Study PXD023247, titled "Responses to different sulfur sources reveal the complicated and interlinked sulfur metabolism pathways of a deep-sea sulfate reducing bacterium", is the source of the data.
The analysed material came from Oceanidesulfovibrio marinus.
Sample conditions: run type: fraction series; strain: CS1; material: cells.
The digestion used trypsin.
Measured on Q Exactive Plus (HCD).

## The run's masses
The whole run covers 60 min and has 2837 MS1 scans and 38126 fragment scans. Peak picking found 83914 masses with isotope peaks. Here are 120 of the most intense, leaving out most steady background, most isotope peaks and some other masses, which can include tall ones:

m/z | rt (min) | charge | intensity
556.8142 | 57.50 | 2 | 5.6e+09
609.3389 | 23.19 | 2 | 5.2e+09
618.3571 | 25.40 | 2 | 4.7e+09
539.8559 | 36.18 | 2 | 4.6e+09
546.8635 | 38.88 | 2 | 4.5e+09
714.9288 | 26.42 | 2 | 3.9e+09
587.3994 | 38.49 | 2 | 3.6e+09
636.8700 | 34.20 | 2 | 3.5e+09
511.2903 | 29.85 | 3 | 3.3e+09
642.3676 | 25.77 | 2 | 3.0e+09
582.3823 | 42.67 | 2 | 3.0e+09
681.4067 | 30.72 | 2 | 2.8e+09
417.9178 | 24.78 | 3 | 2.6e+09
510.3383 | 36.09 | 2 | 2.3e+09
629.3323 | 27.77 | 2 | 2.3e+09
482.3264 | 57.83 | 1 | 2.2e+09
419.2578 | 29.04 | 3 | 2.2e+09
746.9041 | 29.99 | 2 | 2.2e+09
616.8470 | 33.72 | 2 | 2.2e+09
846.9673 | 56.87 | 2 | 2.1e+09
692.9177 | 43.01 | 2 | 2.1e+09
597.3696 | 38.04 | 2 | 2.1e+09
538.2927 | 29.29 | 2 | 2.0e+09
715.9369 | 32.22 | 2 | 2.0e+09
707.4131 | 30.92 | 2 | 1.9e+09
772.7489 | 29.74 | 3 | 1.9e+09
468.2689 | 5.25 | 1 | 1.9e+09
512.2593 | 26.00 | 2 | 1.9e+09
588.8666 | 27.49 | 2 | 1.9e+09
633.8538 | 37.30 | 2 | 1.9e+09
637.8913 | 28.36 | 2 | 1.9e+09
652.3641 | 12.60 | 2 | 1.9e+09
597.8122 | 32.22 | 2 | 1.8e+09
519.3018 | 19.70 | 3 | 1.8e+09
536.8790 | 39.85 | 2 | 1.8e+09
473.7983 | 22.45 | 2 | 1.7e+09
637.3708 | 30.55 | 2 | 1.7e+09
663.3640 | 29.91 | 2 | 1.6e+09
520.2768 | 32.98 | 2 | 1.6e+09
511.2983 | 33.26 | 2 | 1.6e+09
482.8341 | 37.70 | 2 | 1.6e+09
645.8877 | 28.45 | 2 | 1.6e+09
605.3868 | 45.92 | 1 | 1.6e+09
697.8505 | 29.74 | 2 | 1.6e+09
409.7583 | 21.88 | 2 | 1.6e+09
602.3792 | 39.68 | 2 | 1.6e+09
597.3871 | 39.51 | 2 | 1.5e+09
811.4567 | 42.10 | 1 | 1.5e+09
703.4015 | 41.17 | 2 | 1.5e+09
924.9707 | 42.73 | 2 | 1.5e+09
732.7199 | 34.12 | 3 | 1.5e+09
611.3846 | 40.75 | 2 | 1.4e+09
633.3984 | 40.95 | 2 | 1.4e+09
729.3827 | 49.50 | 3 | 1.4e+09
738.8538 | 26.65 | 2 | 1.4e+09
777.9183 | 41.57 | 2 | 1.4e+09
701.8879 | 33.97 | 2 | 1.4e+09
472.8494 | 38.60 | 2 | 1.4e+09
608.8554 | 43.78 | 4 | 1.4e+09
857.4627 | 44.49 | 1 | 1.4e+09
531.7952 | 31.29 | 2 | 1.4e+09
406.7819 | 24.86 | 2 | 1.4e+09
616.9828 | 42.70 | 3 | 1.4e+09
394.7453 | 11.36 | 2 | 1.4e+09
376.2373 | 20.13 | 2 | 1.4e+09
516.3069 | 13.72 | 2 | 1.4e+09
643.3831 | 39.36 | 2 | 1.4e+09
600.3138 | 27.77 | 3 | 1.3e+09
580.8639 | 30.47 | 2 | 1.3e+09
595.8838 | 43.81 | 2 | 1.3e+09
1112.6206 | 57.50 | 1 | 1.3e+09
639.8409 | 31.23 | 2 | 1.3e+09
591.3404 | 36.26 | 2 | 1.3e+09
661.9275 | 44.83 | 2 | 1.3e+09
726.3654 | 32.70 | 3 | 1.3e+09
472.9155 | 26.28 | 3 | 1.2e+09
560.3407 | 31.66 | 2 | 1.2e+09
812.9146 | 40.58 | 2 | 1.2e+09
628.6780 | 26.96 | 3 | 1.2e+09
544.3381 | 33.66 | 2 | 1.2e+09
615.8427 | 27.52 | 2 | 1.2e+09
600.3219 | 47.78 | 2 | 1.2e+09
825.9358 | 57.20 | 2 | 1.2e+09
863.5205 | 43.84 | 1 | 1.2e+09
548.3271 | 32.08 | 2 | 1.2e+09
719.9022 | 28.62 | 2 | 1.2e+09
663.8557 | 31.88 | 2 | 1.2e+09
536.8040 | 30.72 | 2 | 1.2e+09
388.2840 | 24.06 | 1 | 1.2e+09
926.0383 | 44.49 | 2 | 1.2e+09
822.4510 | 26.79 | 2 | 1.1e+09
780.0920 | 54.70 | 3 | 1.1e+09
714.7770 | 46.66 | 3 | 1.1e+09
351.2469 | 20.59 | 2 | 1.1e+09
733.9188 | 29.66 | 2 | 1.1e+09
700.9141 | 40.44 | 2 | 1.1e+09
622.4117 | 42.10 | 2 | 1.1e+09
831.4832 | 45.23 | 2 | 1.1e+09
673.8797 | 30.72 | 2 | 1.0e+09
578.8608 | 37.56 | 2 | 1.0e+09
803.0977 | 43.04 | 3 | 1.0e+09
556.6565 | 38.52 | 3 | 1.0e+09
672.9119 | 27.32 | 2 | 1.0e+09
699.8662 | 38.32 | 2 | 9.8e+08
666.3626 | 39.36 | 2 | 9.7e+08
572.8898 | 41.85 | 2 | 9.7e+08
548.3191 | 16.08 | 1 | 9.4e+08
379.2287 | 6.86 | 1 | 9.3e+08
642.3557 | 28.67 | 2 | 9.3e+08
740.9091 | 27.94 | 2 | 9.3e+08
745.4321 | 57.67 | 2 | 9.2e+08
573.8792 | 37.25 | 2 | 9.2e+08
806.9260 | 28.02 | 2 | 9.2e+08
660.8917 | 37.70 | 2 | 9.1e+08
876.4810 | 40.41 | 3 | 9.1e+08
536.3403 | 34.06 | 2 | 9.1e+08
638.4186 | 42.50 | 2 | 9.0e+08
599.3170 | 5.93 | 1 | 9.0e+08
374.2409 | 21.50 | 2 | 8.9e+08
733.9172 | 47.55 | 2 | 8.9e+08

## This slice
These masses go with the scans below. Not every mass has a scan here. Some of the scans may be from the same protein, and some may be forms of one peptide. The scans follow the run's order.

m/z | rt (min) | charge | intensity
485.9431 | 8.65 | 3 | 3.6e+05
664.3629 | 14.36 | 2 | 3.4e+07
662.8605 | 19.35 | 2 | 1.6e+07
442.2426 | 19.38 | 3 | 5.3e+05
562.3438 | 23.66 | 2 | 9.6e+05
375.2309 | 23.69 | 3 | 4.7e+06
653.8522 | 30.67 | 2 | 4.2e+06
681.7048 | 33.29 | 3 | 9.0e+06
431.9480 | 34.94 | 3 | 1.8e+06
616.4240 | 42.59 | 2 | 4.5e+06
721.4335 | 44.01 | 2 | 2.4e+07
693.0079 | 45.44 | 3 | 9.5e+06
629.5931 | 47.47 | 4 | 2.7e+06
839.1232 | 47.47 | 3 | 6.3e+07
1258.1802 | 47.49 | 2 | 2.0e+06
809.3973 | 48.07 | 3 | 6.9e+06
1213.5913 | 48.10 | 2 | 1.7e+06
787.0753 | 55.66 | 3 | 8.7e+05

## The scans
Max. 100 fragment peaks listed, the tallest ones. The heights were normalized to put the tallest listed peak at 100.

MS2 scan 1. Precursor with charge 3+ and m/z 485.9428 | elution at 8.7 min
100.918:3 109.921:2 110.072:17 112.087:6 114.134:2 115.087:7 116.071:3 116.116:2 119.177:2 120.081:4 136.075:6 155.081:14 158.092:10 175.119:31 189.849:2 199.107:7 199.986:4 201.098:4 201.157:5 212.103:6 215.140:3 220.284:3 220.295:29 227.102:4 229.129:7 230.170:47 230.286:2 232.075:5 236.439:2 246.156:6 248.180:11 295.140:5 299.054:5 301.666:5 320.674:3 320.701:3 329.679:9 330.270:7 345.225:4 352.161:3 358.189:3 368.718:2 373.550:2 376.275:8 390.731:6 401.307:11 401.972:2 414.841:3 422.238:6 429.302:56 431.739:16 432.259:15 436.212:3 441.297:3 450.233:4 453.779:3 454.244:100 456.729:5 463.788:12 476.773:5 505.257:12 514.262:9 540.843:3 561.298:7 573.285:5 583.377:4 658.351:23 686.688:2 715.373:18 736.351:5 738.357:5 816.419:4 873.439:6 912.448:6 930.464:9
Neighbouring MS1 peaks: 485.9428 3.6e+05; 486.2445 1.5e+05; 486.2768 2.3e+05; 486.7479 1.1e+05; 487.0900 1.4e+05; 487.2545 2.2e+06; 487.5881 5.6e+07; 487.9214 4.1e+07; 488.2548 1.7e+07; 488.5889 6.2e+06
Call: K[TMT6plex]APGGTGPESVAR (prob. 98%)
From: Argininosuccinate lyase (argH, A0ABX6NEH3)
Fragment annotation: imm R-NH3 (112.087), y1-NH3+ (158.092), y1+ (175.119), internal PGG (212.103), y2-NH3+ (229.129), intact tag (230.170), y2+ (246.156), y6-H2O++ (320.674), b5++ (320.701), y6++ (329.679), a1+ (330.270), y3+ (345.225), y7++ (358.189), b7-H2O++ (390.731), a2+ (401.307), b2+ (429.302), y4+ (432.259), y10-H2O++ (456.729), y11-H2O++ (505.257), y11++ (514.262), y5+ (561.298), b4+ (583.377), y6+ (658.351), y7+ (715.373), y8+ (816.419), y9+ (873.439), y10-H2O+ (912.448), y10+ (930.464)

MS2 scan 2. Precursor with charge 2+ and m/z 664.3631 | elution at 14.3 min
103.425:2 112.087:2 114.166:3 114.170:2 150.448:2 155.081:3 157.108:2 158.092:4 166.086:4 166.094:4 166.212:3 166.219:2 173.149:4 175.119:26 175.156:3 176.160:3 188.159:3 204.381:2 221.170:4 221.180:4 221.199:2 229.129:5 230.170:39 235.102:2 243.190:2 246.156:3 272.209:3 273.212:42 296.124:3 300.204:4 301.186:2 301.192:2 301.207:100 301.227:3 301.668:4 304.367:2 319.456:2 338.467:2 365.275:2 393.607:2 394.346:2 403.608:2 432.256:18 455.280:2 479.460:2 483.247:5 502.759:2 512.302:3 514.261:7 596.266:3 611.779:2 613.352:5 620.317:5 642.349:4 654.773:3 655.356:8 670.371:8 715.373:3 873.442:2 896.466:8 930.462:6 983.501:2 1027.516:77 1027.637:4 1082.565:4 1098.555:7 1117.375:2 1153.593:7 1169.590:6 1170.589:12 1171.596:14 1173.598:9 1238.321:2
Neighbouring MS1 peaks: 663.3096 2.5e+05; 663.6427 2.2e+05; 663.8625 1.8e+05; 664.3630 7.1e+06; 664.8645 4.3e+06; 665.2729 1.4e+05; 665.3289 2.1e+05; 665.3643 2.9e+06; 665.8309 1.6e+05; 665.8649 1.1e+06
Against scan 1, the neutral mass is about 128.09 Da lighter. Recurring here: scan 1's y1+, y2+, y4+, y7+, y9+, y10+ and y11++. Shifted by that mass: scan 1's b2+ to 301.207 (b1+ here), b4+ to 455.280 (b3+ here).
Call: [TMT6plex]-APGGTGPESVAR (prob. 99%)
From: Argininosuccinate lyase (argH, A0ABX6NEH3)
Fragment annotation: imm R-NH3 (112.087), internal PG (155.081), y1-H2O+ (157.108), y1-NH3+ (158.092), y1+ (175.119), y2-NH3+ (229.129), intact tag (230.170), y2+ (246.156), a1+ (273.212), b1+ (301.207), y4+ (432.256), b3+ (455.280), b4+ (512.302), y11++ (514.261), b5+ (613.352), p-H2O++ (655.356), b6+ (670.371), y7+ (715.373), y9+ (873.442), b8+ (896.466), y10+ (930.462), b9+ (983.501), y11+ (1027.516), b10+ (1082.565), b11+ (1153.593)

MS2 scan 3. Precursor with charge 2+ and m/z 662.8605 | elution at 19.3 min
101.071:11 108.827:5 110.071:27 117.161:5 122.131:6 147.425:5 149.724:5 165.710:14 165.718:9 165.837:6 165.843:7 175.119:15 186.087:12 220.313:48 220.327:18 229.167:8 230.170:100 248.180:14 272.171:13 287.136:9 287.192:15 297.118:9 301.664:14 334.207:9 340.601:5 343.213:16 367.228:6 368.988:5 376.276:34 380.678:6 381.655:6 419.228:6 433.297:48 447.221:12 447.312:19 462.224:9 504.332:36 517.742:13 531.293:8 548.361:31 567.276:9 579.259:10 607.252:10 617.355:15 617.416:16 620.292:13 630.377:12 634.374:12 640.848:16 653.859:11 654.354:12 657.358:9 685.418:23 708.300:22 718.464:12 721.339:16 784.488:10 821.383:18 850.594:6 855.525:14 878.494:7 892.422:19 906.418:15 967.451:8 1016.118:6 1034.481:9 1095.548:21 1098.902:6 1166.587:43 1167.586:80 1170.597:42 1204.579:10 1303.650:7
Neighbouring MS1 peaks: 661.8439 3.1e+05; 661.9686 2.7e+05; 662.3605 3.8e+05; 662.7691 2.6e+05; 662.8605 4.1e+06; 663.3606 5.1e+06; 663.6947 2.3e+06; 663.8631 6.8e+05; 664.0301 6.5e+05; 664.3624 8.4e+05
Call: [TMT6plex]-GC[Carbamidomethyl]C[Carbamidomethyl]TLAGK[TMT6plex] (prob. 99%)
From: Flavodoxin family protein (DQK91_20205, A0A6P1ZBE6)
Fragment annotation: intact tag (230.170), b1+ (287.192), y1+ (376.276), a2+ (419.228), y2+ (433.297), b2+ (447.221), y3+ (504.332), a3+ (579.259), b3+ (607.252), y4+ (617.416), p-H2O++ (653.859), b4+ (708.300), y5+ (718.464), b5+ (821.383), y6+ (878.494), b6+ (892.422)
Another precursor seems to contribute: [TMT6plex]-DGSMTGQQVAVHTAK[TMT6plex] (3+, m/z 663.36): y2+ (447.312), y3+ (548.361), b4+ (620.292), y4+ (685.418), b5+ (721.339), y5+ (784.488), y6+ (855.525), b7+ (906.418), b8+ (1034.481), b10+ (1204.579), b11+ (1303.650)

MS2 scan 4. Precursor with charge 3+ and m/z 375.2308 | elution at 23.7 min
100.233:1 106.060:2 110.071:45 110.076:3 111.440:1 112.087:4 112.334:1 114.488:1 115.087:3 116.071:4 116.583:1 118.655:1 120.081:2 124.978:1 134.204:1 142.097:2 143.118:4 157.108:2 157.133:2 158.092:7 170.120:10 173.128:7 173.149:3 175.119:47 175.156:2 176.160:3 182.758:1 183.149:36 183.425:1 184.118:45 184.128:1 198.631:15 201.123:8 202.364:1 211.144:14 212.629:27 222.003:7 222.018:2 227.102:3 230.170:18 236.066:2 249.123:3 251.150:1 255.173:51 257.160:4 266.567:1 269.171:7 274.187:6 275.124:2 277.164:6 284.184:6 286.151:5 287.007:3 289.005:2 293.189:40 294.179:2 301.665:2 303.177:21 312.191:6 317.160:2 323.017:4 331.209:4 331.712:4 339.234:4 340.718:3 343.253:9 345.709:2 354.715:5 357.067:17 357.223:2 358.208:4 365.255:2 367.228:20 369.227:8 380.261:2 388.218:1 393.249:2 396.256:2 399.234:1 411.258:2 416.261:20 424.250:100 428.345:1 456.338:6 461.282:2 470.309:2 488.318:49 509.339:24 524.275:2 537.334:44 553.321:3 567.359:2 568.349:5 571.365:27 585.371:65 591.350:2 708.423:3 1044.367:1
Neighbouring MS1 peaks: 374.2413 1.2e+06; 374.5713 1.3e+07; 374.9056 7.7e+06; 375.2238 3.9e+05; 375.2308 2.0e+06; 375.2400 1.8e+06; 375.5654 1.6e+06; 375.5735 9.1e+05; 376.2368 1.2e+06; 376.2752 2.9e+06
Call: [TMT6plex]-LLDHIQR (prob. 99%)
From: DEAD/DEAH box helicase (E8L03_05165, A0ABX6NKZ1)
Fragment annotation: imm H (110.071), imm R-NH3 (112.087), y1-H2O+ (157.108), y1-NH3+ (158.092), y1+ (175.119), intact tag (230.170), y4++ (277.164), y2-NH3+ (286.151), y2+ (303.177), b1+ (343.253), b4-H2O++ (345.709), b4++ (354.715), p-H2O+++ (369.227), y3-NH3+ (399.234), b5++ (411.258), y3+ (416.261), a2+ (428.345), b2+ (456.338), y4+ (553.321), b3+ (571.365), b4+ (708.423)

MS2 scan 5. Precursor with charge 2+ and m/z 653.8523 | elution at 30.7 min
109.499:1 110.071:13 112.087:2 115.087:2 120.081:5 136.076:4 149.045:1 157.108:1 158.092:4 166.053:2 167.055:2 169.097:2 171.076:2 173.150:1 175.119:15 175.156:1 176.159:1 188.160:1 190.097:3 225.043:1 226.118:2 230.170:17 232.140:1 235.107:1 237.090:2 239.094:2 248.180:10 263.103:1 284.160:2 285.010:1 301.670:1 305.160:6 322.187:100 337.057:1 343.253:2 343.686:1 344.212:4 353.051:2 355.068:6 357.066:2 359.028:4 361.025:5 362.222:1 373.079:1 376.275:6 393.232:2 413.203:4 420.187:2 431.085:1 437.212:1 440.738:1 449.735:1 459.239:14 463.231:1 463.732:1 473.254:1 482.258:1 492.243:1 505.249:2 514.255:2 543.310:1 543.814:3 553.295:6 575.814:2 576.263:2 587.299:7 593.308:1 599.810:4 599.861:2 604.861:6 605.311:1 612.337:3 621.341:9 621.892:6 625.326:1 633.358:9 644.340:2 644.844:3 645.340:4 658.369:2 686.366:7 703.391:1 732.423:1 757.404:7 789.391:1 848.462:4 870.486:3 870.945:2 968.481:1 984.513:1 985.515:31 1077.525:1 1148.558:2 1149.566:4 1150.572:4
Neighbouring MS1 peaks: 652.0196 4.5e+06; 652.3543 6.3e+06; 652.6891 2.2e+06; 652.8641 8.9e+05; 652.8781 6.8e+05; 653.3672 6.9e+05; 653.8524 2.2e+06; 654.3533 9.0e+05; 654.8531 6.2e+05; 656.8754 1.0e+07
Call: [TMT6plex]-NDQVALDFR (prob. 99%)
From: Argininosuccinate lyase (argH, A0ABX6NEH3)
Fragment annotation: imm R-NH3 (112.087), imm F (120.081), y1-H2O+ (157.108), y1-NH3+ (158.092), y1+ (175.119), intact tag (230.170), internal DF-CO (235.107), internal DF (263.103), y2-NH3+ (305.160), y2+ (322.187), b1+ (344.212), y3-NH3+ (420.187), y3+ (437.212), b2+ (459.239), b3+ (587.299), p-H2O++ (644.844), p-NH3++ (645.340), a4+ (658.369), b4+ (686.366), b5+ (757.404), y7+ (848.462), b6+ (870.486), b7-NH3+ (968.481), b7+ (985.515)

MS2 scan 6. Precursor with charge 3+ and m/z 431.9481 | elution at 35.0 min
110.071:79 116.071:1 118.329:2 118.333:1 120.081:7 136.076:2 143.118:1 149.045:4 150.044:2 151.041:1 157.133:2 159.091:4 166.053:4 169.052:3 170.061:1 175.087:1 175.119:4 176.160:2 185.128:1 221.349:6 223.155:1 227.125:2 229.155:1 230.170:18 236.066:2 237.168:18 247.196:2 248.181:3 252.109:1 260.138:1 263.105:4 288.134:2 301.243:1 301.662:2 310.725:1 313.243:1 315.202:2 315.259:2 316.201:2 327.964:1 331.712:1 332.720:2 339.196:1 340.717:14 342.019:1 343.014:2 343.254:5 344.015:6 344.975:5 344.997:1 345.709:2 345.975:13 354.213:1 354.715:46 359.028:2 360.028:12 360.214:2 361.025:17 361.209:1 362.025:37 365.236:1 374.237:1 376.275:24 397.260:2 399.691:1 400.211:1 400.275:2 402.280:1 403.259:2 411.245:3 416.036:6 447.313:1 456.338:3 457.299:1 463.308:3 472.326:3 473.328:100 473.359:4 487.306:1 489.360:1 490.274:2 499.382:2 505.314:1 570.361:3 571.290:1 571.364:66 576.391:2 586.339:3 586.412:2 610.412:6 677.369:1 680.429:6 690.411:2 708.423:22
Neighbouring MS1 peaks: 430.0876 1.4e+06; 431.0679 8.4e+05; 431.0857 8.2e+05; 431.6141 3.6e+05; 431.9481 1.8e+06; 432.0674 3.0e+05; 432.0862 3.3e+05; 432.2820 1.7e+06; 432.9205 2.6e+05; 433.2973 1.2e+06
Call: [TMT6plex]-ILDHLPK[TMT6plex] (prob. 80%)
From: DEAD/DEAH box helicase (E8L03_05165, A0ABX6NKZ1), if the peptide is right
Fragment annotation: imm H (110.071), intact tag (230.170), y2++ (237.168), a1+ (315.259), b1+ (343.254), b4-H2O++ (345.709), b4++ (354.715), y1+ (376.275), b2+ (456.338), y2+ (473.328), b3+ (571.364), y3+ (586.412), a4+ (680.429), b4-H2O+ (690.411), b4+ (708.423)

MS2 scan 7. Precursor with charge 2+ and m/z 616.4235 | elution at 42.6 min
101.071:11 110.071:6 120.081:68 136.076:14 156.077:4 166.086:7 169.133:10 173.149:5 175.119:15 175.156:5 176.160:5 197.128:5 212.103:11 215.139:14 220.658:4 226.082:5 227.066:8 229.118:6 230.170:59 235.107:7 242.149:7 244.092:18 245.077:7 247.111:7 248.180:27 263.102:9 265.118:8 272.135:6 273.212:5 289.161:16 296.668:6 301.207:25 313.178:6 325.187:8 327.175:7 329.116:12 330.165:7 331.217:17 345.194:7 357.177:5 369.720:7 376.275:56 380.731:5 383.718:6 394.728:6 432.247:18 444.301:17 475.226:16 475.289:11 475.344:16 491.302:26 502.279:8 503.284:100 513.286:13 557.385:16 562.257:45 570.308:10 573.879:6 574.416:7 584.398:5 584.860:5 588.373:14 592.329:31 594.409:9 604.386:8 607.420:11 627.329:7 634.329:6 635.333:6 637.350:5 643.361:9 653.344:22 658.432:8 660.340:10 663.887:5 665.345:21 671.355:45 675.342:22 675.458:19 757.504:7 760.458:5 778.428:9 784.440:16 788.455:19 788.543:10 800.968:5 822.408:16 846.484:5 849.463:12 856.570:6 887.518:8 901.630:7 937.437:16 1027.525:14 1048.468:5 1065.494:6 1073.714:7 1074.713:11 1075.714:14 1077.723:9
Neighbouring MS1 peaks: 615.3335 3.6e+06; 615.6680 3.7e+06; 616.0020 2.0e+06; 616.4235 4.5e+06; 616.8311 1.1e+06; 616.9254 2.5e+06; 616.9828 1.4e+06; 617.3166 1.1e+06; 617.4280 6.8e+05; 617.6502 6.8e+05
Call: [TMT6plex]-TLLTVVK[TMT6plex] (prob. 80%)
From: Argininosuccinate lyase (argH, A0ABX6NEH3), if the peptide is right
Fragment annotation: intact tag (230.170), b1+ (331.217), y1+ (376.275), b2+ (444.301), y2+ (475.344), b3+ (557.385), y3+ (574.416), p-H2O++ (607.420), b4+ (658.432), y4+ (675.458), b5+ (757.504), y5+ (788.543), b6+ (856.570), y6+ (901.630)

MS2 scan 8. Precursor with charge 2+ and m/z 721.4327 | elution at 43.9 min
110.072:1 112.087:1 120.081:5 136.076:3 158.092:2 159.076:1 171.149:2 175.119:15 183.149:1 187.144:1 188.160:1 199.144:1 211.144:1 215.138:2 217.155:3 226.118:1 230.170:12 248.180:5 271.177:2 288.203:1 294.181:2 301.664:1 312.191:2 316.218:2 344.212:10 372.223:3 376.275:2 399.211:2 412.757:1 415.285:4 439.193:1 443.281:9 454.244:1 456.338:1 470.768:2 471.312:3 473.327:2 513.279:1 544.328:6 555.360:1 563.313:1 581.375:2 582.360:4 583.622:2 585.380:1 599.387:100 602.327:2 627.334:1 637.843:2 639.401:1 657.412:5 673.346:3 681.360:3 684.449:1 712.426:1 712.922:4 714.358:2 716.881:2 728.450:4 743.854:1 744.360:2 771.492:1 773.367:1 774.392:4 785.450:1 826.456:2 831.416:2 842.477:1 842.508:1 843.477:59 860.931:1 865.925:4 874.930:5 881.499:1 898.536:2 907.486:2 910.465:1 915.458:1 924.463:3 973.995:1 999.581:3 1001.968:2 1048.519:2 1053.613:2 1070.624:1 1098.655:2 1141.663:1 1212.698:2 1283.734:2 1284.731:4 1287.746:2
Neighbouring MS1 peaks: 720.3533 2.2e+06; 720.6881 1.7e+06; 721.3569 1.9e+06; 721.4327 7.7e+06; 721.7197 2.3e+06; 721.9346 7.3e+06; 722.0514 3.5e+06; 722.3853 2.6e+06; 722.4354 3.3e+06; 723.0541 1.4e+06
Call: [TMT6plex]-NVTLADPLTLR (prob. 99%)
From: Flavodoxin family protein (DQK91_20205, A0A6P1ZBE6)
Fragment annotation: imm R-NH3 (112.087), y1-NH3+ (158.092), y1+ (175.119), internal PL-CO (183.149), internal TL-CO (187.144), internal PL (211.144), internal TL (215.138), intact tag (230.170), y2-NH3+ (271.177), y2+ (288.203), internal PLT-H2O (294.181), internal PLT (312.191), a1+ (316.218), b1+ (344.212), y3-NH3+ (372.223), a2+ (415.285), b2+ (443.281), b3+ (544.328), y5-H2O+ (581.375), y5-NH3+ (582.360), y5+ (599.387), b4-H2O+ (639.401), b4+ (657.412), p-H2O++ (712.426), p-NH3++ (712.922), b5+ (728.450), y7+ (785.450), b6-NH3+ (826.456), b6+ (843.477), y8-NH3+ (881.499), y8+ (898.536), y9+ (999.581), b8+ (1053.613), y10+ (1098.655)

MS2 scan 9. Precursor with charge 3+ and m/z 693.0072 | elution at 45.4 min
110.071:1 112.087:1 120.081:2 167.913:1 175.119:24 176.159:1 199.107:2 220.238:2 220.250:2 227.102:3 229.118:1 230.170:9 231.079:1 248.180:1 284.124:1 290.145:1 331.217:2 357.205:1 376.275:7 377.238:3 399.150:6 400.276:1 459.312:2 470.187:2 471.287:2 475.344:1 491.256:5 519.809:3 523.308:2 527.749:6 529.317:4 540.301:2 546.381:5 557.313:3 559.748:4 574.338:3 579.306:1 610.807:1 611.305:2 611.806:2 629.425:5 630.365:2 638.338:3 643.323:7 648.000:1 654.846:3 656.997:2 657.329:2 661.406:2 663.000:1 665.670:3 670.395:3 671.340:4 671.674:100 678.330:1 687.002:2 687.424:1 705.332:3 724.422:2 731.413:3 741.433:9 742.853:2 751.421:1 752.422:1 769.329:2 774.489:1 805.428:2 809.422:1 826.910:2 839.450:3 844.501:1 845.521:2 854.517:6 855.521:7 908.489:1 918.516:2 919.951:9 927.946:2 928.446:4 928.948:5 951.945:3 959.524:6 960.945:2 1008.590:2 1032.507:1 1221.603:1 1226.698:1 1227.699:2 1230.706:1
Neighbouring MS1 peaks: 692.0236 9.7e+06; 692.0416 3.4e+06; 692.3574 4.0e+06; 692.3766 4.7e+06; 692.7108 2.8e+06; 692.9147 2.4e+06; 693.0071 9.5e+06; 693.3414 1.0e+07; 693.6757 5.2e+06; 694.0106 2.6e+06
Call: no reliable match
Some peaks fit a peptide that may have been co-isolated: [TMT6plex]-FYAIDAVK[TMT6plex] (2+, m/z 692.91): y1+ (376.275), y2+ (475.344), b2+ (540.301), y3+ (546.381), y4+ (661.406), b4+ (724.422), y5+ (774.489), b5+ (839.450), y7+ (1008.590)

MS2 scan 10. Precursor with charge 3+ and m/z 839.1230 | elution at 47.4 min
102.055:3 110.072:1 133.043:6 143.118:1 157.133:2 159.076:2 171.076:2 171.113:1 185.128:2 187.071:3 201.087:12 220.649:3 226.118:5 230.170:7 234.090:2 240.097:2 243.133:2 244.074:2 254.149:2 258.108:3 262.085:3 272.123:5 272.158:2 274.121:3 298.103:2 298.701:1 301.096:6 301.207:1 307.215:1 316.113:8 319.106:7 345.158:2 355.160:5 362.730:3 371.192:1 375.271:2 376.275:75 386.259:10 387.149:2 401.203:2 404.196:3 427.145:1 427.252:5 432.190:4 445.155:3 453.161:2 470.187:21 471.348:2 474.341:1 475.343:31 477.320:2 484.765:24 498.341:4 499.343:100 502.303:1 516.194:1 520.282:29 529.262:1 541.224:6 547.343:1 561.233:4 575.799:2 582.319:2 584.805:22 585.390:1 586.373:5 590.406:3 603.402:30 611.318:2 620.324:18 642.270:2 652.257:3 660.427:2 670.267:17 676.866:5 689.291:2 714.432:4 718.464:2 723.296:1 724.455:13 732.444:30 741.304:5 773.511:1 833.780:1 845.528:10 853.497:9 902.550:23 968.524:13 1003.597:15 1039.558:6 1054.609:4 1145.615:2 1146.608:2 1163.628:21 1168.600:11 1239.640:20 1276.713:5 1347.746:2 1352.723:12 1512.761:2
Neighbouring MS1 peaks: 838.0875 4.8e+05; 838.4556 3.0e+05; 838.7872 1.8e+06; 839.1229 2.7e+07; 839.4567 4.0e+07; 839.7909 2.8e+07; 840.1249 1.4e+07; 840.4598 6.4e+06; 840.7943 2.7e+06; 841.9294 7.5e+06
Call: [TMT6plex]-GVIPQEDAEAIC[Carbamidomethyl]TGLEQVK[TMT6plex] (prob. 99%)
From: Argininosuccinate lyase (argH, A0ABX6NEH3)
Fragment annotation: imm E (102.055), imm C(cam) (133.043), internal GL-CO (143.118), internal AI-CO (157.133), internal TG (159.076), internal GL (171.113), internal AI (185.128), internal DA (187.071), internal AE (201.087), internal PQ (226.118), intact tag (230.170), internal C[Carbamidomethyl]T-CO (234.090), internal QE-H2O (240.097), internal LE (243.133), internal C[Carbamidomethyl]T-H2O (244.074), internal TGL-H2O (254.149), internal QE (258.108), internal C[Carbamidomethyl]T (262.085), internal AEA (272.123), internal TGL (272.158), internal IC[Carbamidomethyl] (274.121), internal EDA-H2O (298.103), internal C[Carbamidomethyl]TG-H2O (301.096), internal EDA (316.113), internal C[Carbamidomethyl]TG (319.106), internal AIC[Carbamidomethyl] (345.158), internal PQE (355.160), internal LEQ (371.192), y1+ (376.275), b2+ (386.259), internal DAEA (387.149), internal TGLE (401.203), internal IC[Carbamidomethyl]TG (432.190), internal EDAE (445.155), internal PQED (470.187), a3+ (471.348), y2+ (475.343), b3+ (499.343), y7++ (502.303), internal PQEDA (541.224), y8++ (582.319), y3-H2O+ (585.390), y3-NH3+ (586.373), y3+ (603.402), internal PQEDAE (670.267), y4-H2O+ (714.432), b5+ (724.455), y4+ (732.444), y5+ (845.528), b6+ (853.497), y6+ (902.550), b7+ (968.524), y7+ (1003.597), b8+ (1039.558), y8-H2O+ (1145.615), y8-NH3+ (1146.608), y8+ (1163.628), b9+ (1168.600), b10+ (1239.640), y9+ (1276.713), y10+ (1347.746), b11+ (1352.723), b12+ (1512.761)

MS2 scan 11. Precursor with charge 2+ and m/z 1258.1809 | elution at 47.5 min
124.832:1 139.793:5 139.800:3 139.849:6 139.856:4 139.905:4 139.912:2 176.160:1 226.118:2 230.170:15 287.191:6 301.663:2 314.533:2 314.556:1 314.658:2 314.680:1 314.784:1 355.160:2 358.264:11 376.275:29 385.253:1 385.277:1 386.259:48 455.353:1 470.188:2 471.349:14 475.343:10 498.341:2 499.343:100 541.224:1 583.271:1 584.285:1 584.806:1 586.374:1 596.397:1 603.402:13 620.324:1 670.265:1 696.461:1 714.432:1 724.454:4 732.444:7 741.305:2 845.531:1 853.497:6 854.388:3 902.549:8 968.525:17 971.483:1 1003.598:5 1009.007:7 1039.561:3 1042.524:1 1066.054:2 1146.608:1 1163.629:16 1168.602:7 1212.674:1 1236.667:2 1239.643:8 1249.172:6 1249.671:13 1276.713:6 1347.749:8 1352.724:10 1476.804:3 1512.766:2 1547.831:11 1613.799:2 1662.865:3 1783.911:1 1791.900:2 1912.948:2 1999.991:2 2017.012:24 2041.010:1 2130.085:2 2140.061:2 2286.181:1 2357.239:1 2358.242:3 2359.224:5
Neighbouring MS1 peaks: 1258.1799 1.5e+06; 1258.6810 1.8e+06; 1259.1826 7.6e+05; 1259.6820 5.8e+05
The same neutral mass as scan 10, in a different charge state and at about the same time. Shared peaks include scan 10's y3+, y4+, y5+, y6+, y7+, y8+, y9+ and y10+.
Call: [TMT6plex]-GVIPQEDAEAIC[Carbamidomethyl]TGLEQVK[TMT6plex] (prob. 99%)
From: Argininosuccinate lyase (argH, A0ABX6NEH3)
Fragment annotation: internal PQ (226.118), intact tag (230.170), b1+ (287.191), internal PQE (355.160), a2+ (358.264), y1+ (376.275), b2+ (386.259), internal PQED (470.188), a3+ (471.349), y2+ (475.343), b3+ (499.343), internal PQEDA (541.224), y3-NH3+ (586.374), b4+ (596.397), y3+ (603.402), internal PQEDAE (670.265), a5+ (696.461), y4-H2O+ (714.432), b5+ (724.454), y4+ (732.444), y5+ (845.531), b6+ (853.497), y6+ (902.549), b7+ (968.525), y7+ (1003.598), y16++ (1009.007), b8+ (1039.561), y8-NH3+ (1146.608), y8+ (1163.629), b9+ (1168.602), b10+ (1239.643), p-H2O++ (1249.172), p-NH3++ (1249.671), y9+ (1276.713), y10+ (1347.749), b11+ (1352.724), y11+ (1476.804), b12+ (1512.766), y12+ (1547.831), b13+ (1613.799), y13+ (1662.865), b15+ (1783.911), y14+ (1791.900), b16+ (1912.948), y16-NH3+ (1999.991), y16+ (2017.012), b17+ (2041.010), y17+ (2130.085), b18+ (2140.061)

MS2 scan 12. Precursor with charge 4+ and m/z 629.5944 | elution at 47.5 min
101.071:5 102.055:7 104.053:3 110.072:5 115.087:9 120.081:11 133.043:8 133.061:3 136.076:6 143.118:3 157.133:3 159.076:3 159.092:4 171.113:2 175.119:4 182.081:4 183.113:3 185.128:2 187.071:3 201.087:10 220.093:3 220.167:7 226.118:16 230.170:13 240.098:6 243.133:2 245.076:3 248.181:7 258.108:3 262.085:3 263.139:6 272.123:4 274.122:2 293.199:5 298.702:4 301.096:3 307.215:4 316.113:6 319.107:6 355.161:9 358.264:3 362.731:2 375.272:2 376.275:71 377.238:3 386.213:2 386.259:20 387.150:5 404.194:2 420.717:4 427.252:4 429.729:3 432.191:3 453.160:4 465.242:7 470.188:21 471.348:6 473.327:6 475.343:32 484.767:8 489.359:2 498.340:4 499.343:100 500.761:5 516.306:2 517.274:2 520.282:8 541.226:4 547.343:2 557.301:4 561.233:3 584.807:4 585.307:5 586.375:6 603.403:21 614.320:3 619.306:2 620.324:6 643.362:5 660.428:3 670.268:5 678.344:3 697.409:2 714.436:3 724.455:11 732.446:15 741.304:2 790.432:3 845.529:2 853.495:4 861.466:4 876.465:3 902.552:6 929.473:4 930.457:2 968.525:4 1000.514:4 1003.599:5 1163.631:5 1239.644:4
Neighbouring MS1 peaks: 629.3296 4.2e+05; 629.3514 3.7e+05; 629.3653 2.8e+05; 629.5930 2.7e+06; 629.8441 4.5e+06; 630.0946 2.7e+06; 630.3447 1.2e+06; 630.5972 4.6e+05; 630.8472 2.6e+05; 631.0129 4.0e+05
Same neutral mass as scan 11, at another charge and at about the same time. Shared peaks include that scan's y1+, y2+, y3+, y4+, y5+, y6+, y7+ and y8+.
Call: [TMT6plex]-GVIPQEDAEAIC[Carbamidomethyl]TGLEQVK[TMT6plex] (prob. 99%)
From: Argininosuccinate lyase (argH, A0ABX6NEH3)
Fragment annotation: imm Q (101.071), imm E (102.055), imm C(cam) (133.043), internal GL-CO (143.118), internal AI-CO (157.133), internal TG (159.076), internal GL (171.113), internal AI (185.128), internal DA (187.071), internal AE (201.087), internal PQ (226.118), intact tag (230.170), internal QE-H2O (240.098), internal LE (243.133), internal ED (245.076), internal QE (258.108), internal C[Carbamidomethyl]T (262.085), internal AEA (272.123), internal IC[Carbamidomethyl] (274.122), internal C[Carbamidomethyl]TG-H2O (301.096), internal EDA (316.113), internal C[Carbamidomethyl]TG (319.107), internal PQE (355.161), a2+ (358.264), y1+ (376.275), b2+ (386.259), internal DAEA (387.150), internal IC[Carbamidomethyl]TG (432.191), internal PQED (470.188), a3+ (471.348), y2+ (475.343), b3+ (499.343), internal PQEDA (541.226), y3-NH3+ (586.375), y3+ (603.403), internal PQEDAE (670.268), y4-H2O+ (714.436), b5+ (724.455), y4+ (732.446), y5+ (845.529), b6+ (853.495), y6+ (902.552), b7+ (968.525), y7+ (1003.599), y8+ (1163.631), b10+ (1239.644)

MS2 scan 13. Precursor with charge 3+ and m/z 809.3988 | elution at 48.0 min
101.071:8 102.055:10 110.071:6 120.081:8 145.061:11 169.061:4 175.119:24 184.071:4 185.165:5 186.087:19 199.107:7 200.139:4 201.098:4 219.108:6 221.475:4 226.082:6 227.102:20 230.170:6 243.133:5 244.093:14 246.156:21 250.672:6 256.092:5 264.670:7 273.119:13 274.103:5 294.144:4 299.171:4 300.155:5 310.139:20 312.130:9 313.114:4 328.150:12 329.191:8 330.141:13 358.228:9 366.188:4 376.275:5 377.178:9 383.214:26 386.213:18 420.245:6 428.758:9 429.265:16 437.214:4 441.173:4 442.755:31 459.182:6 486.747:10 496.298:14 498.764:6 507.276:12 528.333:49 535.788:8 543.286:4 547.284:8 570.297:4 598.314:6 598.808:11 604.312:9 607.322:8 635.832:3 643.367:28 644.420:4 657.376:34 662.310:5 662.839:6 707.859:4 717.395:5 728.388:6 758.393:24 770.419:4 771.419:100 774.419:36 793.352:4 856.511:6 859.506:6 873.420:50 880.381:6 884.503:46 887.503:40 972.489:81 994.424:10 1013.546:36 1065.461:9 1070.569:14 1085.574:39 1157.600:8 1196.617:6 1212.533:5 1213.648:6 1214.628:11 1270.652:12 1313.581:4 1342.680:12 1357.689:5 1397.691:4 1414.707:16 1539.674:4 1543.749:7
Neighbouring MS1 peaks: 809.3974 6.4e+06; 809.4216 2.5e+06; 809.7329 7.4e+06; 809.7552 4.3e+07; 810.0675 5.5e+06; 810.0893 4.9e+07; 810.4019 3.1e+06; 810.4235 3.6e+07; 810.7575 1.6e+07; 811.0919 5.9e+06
Call: [TMT6plex]-SASELGLPETFANSMDAVSDR (prob. 99%)
From: Argininosuccinate lyase (argH, A0ABX6NEH3)
Fragment annotation: imm E (102.055), imm F (120.081), y1+ (175.119), intact tag (230.170), y2-NH3+ (273.119), y3+ (377.178), y5+ (547.284), b4+ (604.312), y6+ (662.310), b5+ (717.395), b6+ (774.419), y7+ (793.352), a7+ (859.506), y8+ (880.381), b7+ (887.503), y9+ (994.424), y10+ (1065.461), y11+ (1212.533), y12+ (1313.581), y14+ (1539.674)
Another precursor seems to contribute: [TMT6plex]-QAVENIEGSGQIVDDFLHAR (3+, m/z 809.76): y2+ (246.156), y3+ (383.214), b2+ (429.265), y4+ (496.298), b3+ (528.333), y5+ (643.367), b4+ (657.376), y6+ (758.393), b5+ (771.419), y7+ (873.420), b6+ (884.503), y8+ (972.489), b7+ (1013.546), b8+ (1070.569), y9+ (1085.574), b9+ (1157.600), b10+ (1214.628), y11+ (1270.652), b11+ (1342.680), y12+ (1357.689), y13+ (1414.707), y14+ (1543.749)

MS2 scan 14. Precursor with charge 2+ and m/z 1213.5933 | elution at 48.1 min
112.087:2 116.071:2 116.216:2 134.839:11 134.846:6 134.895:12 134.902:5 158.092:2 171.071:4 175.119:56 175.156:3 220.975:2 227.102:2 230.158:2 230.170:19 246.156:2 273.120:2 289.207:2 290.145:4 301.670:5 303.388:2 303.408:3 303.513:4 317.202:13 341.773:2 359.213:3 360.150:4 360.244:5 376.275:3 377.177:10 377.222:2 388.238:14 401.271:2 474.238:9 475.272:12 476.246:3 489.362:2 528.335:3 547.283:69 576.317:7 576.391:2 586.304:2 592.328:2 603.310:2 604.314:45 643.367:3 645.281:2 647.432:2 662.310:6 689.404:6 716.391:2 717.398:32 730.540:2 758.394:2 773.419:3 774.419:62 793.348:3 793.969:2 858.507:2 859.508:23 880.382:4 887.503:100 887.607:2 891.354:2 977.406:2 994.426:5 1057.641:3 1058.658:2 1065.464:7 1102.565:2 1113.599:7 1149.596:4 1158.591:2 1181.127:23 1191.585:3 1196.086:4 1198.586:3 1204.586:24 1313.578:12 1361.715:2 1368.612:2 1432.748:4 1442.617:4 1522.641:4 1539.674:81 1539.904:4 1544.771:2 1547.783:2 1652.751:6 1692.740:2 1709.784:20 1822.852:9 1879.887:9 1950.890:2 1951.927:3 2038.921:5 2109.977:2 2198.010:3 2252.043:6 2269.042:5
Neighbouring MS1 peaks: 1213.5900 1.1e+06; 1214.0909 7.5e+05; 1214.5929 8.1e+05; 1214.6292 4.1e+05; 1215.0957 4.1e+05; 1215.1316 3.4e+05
Same neutral mass as scan 13, in a different charge state and at about the same time. Recurring here: that scan's y5+, y6+, y7+, y8+, y9+, y10+, y12+ and y14+.
Call: [TMT6plex]-SASELGLPETFANSMDAVSDR (prob. 99%)
From: Argininosuccinate lyase (argH, A0ABX6NEH3)
Fragment annotation: imm R-NH3 (112.087), y1-NH3+ (158.092), y1+ (175.119), internal PE (227.102), intact tag (230.170), y2-NH3+ (273.120), a1+ (289.207), y2+ (290.145), b1+ (317.202), y3-NH3+ (360.150), a2+ (360.244), y3+ (377.177), b2+ (388.238), b3+ (475.272), y4+ (476.246), y5+ (547.283), a4+ (576.317), b4-H2O+ (586.304), b4+ (604.314), y6-NH3+ (645.281), y6+ (662.310), a5+ (689.404), b5+ (717.398), b6+ (774.419), y7+ (793.348), a7+ (859.508), y8+ (880.382), b7+ (887.503), y9-NH3+ (977.406), y9+ (994.426), y10+ (1065.464), b9+ (1113.599), p-H2O++ (1204.586), y12+ (1313.578), b11+ (1361.715), b12+ (1432.748), y13+ (1442.617), y14-NH3+ (1522.641), y14+ (1539.674), y15+ (1652.751), y16-NH3+ (1692.740), y16+ (1709.784), y17+ (1822.852), b16+ (1879.887), y19+ (2038.921), y20+ (2109.977), b20+ (2252.043)

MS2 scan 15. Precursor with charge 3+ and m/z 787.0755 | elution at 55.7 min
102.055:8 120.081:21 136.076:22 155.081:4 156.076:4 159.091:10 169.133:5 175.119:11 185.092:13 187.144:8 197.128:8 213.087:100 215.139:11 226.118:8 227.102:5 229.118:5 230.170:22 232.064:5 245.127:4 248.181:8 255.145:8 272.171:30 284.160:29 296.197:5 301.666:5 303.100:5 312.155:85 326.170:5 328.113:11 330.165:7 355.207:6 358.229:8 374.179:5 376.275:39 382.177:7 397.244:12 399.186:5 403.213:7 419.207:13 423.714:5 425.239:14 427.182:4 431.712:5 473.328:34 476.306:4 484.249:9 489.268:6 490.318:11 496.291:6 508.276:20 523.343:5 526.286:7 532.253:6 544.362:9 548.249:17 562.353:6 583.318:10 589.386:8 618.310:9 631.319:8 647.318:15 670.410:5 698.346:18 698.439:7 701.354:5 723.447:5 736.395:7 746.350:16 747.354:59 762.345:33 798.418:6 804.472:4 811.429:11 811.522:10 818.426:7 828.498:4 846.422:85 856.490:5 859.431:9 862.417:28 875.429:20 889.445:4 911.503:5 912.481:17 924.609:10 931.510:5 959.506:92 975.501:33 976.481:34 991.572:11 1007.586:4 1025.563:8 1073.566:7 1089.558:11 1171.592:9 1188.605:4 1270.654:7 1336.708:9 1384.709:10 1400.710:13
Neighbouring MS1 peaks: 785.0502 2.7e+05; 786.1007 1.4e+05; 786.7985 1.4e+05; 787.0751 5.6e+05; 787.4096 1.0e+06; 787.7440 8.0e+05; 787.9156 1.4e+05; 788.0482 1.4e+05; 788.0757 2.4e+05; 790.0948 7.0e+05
Call: [TMT6plex]-QMEEVIPDVLTLDVEM[Oxidation]PR (prob. 99%)
From: Protein-glutamate methylesterase/protein-glutamine glutaminase (cheB, A0ABX6NEV8)
Fragment annotation: imm E (102.055), y1+ (175.119), intact tag (230.170), y2-NH3+ (255.145), y2+ (272.171), internal PDV (312.155), internal IPD (326.170), internal TLD (330.165), y3-CH4SO+ (355.207), b1+ (358.229), y3+ (419.207), internal VIPD (425.239), y4-CH4SO+ (484.249), b2+ (489.268), internal PDVLT (526.286), y4+ (548.249), y5-CH4SO+ (583.318), b3+ (618.310), y5+ (647.318), y6-CH4SO+ (698.346), b4+ (747.354), y6+ (762.345), y14-NH3++ (798.418), y7-CH4SO+ (811.429), a5+ (818.426), b5+ (846.422), y7+ (875.429), y8-CH4SO+ (912.481), a6+ (931.510), b6+ (959.506), y8+ (976.481), y9-CH4SO+ (1025.563), y9+ (1089.558), b8+ (1171.592), b9+ (1270.654), y12-CH4SO+ (1336.708), y12+ (1400.710)

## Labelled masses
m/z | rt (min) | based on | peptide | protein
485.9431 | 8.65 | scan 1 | K[TMT6plex]APGGTGPESVAR | argH
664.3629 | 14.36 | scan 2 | [TMT6plex]-APGGTGPESVAR | argH
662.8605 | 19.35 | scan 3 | [TMT6plex]-GC[Carbamidomethyl]C[Carbamidomethyl]TLAGK[TMT6plex] | Flavodoxin family protein (A0A6P1ZBE6)
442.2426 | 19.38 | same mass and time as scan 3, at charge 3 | [TMT6plex]-GC[Carbamidomethyl]C[Carbamidomethyl]TLAGK[TMT6plex] | Flavodoxin family protein (A0A6P1ZBE6)
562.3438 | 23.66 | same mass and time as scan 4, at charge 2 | [TMT6plex]-LLDHIQR | DEAD/DEAH box helicase (A0ABX6NKZ1)
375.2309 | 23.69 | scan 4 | [TMT6plex]-LLDHIQR | DEAD/DEAH box helicase (A0ABX6NKZ1)
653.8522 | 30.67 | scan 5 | [TMT6plex]-NDQVALDFR | argH
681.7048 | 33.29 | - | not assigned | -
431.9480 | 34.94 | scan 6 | [TMT6plex]-ILDHLPK[TMT6plex] (uncertain) | DEAD/DEAH box helicase (A0ABX6NKZ1), if the peptide is right
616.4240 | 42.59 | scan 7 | [TMT6plex]-TLLTVVK[TMT6plex] (uncertain) | argH, if the peptide is right
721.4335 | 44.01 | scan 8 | [TMT6plex]-NVTLADPLTLR | Flavodoxin family protein (A0A6P1ZBE6)
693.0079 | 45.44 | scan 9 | not assigned | -
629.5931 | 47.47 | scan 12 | [TMT6plex]-GVIPQEDAEAIC[Carbamidomethyl]TGLEQVK[TMT6plex] | argH
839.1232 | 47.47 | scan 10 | [TMT6plex]-GVIPQEDAEAIC[Carbamidomethyl]TGLEQVK[TMT6plex] | argH
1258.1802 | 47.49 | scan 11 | [TMT6plex]-GVIPQEDAEAIC[Carbamidomethyl]TGLEQVK[TMT6plex] | argH
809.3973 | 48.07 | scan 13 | [TMT6plex]-SASELGLPETFANSMDAVSDR | argH
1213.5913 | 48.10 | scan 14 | [TMT6plex]-SASELGLPETFANSMDAVSDR | argH
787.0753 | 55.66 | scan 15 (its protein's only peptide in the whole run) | [TMT6plex]-QMEEVIPDVLTLDVEM[Oxidation]PR | cheB (rests on one peptide)

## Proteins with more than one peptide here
- Scans 1, 2, 5, 10, 11, 12, 13 and 14: 5 peptides of Argininosuccinate lyase (argH, A0ABX6NEH3). These scans cover residues 53-71, 114-122, 216-236 and 439-451 of its 464 residues. Scan 7 may belong here too.
- Scans 3 and 8: 2 peptides of Flavodoxin family protein (DQK91_20205, A0A6P1ZBE6). These scans cover residues 58-65 and 155-165 of its 199 residues.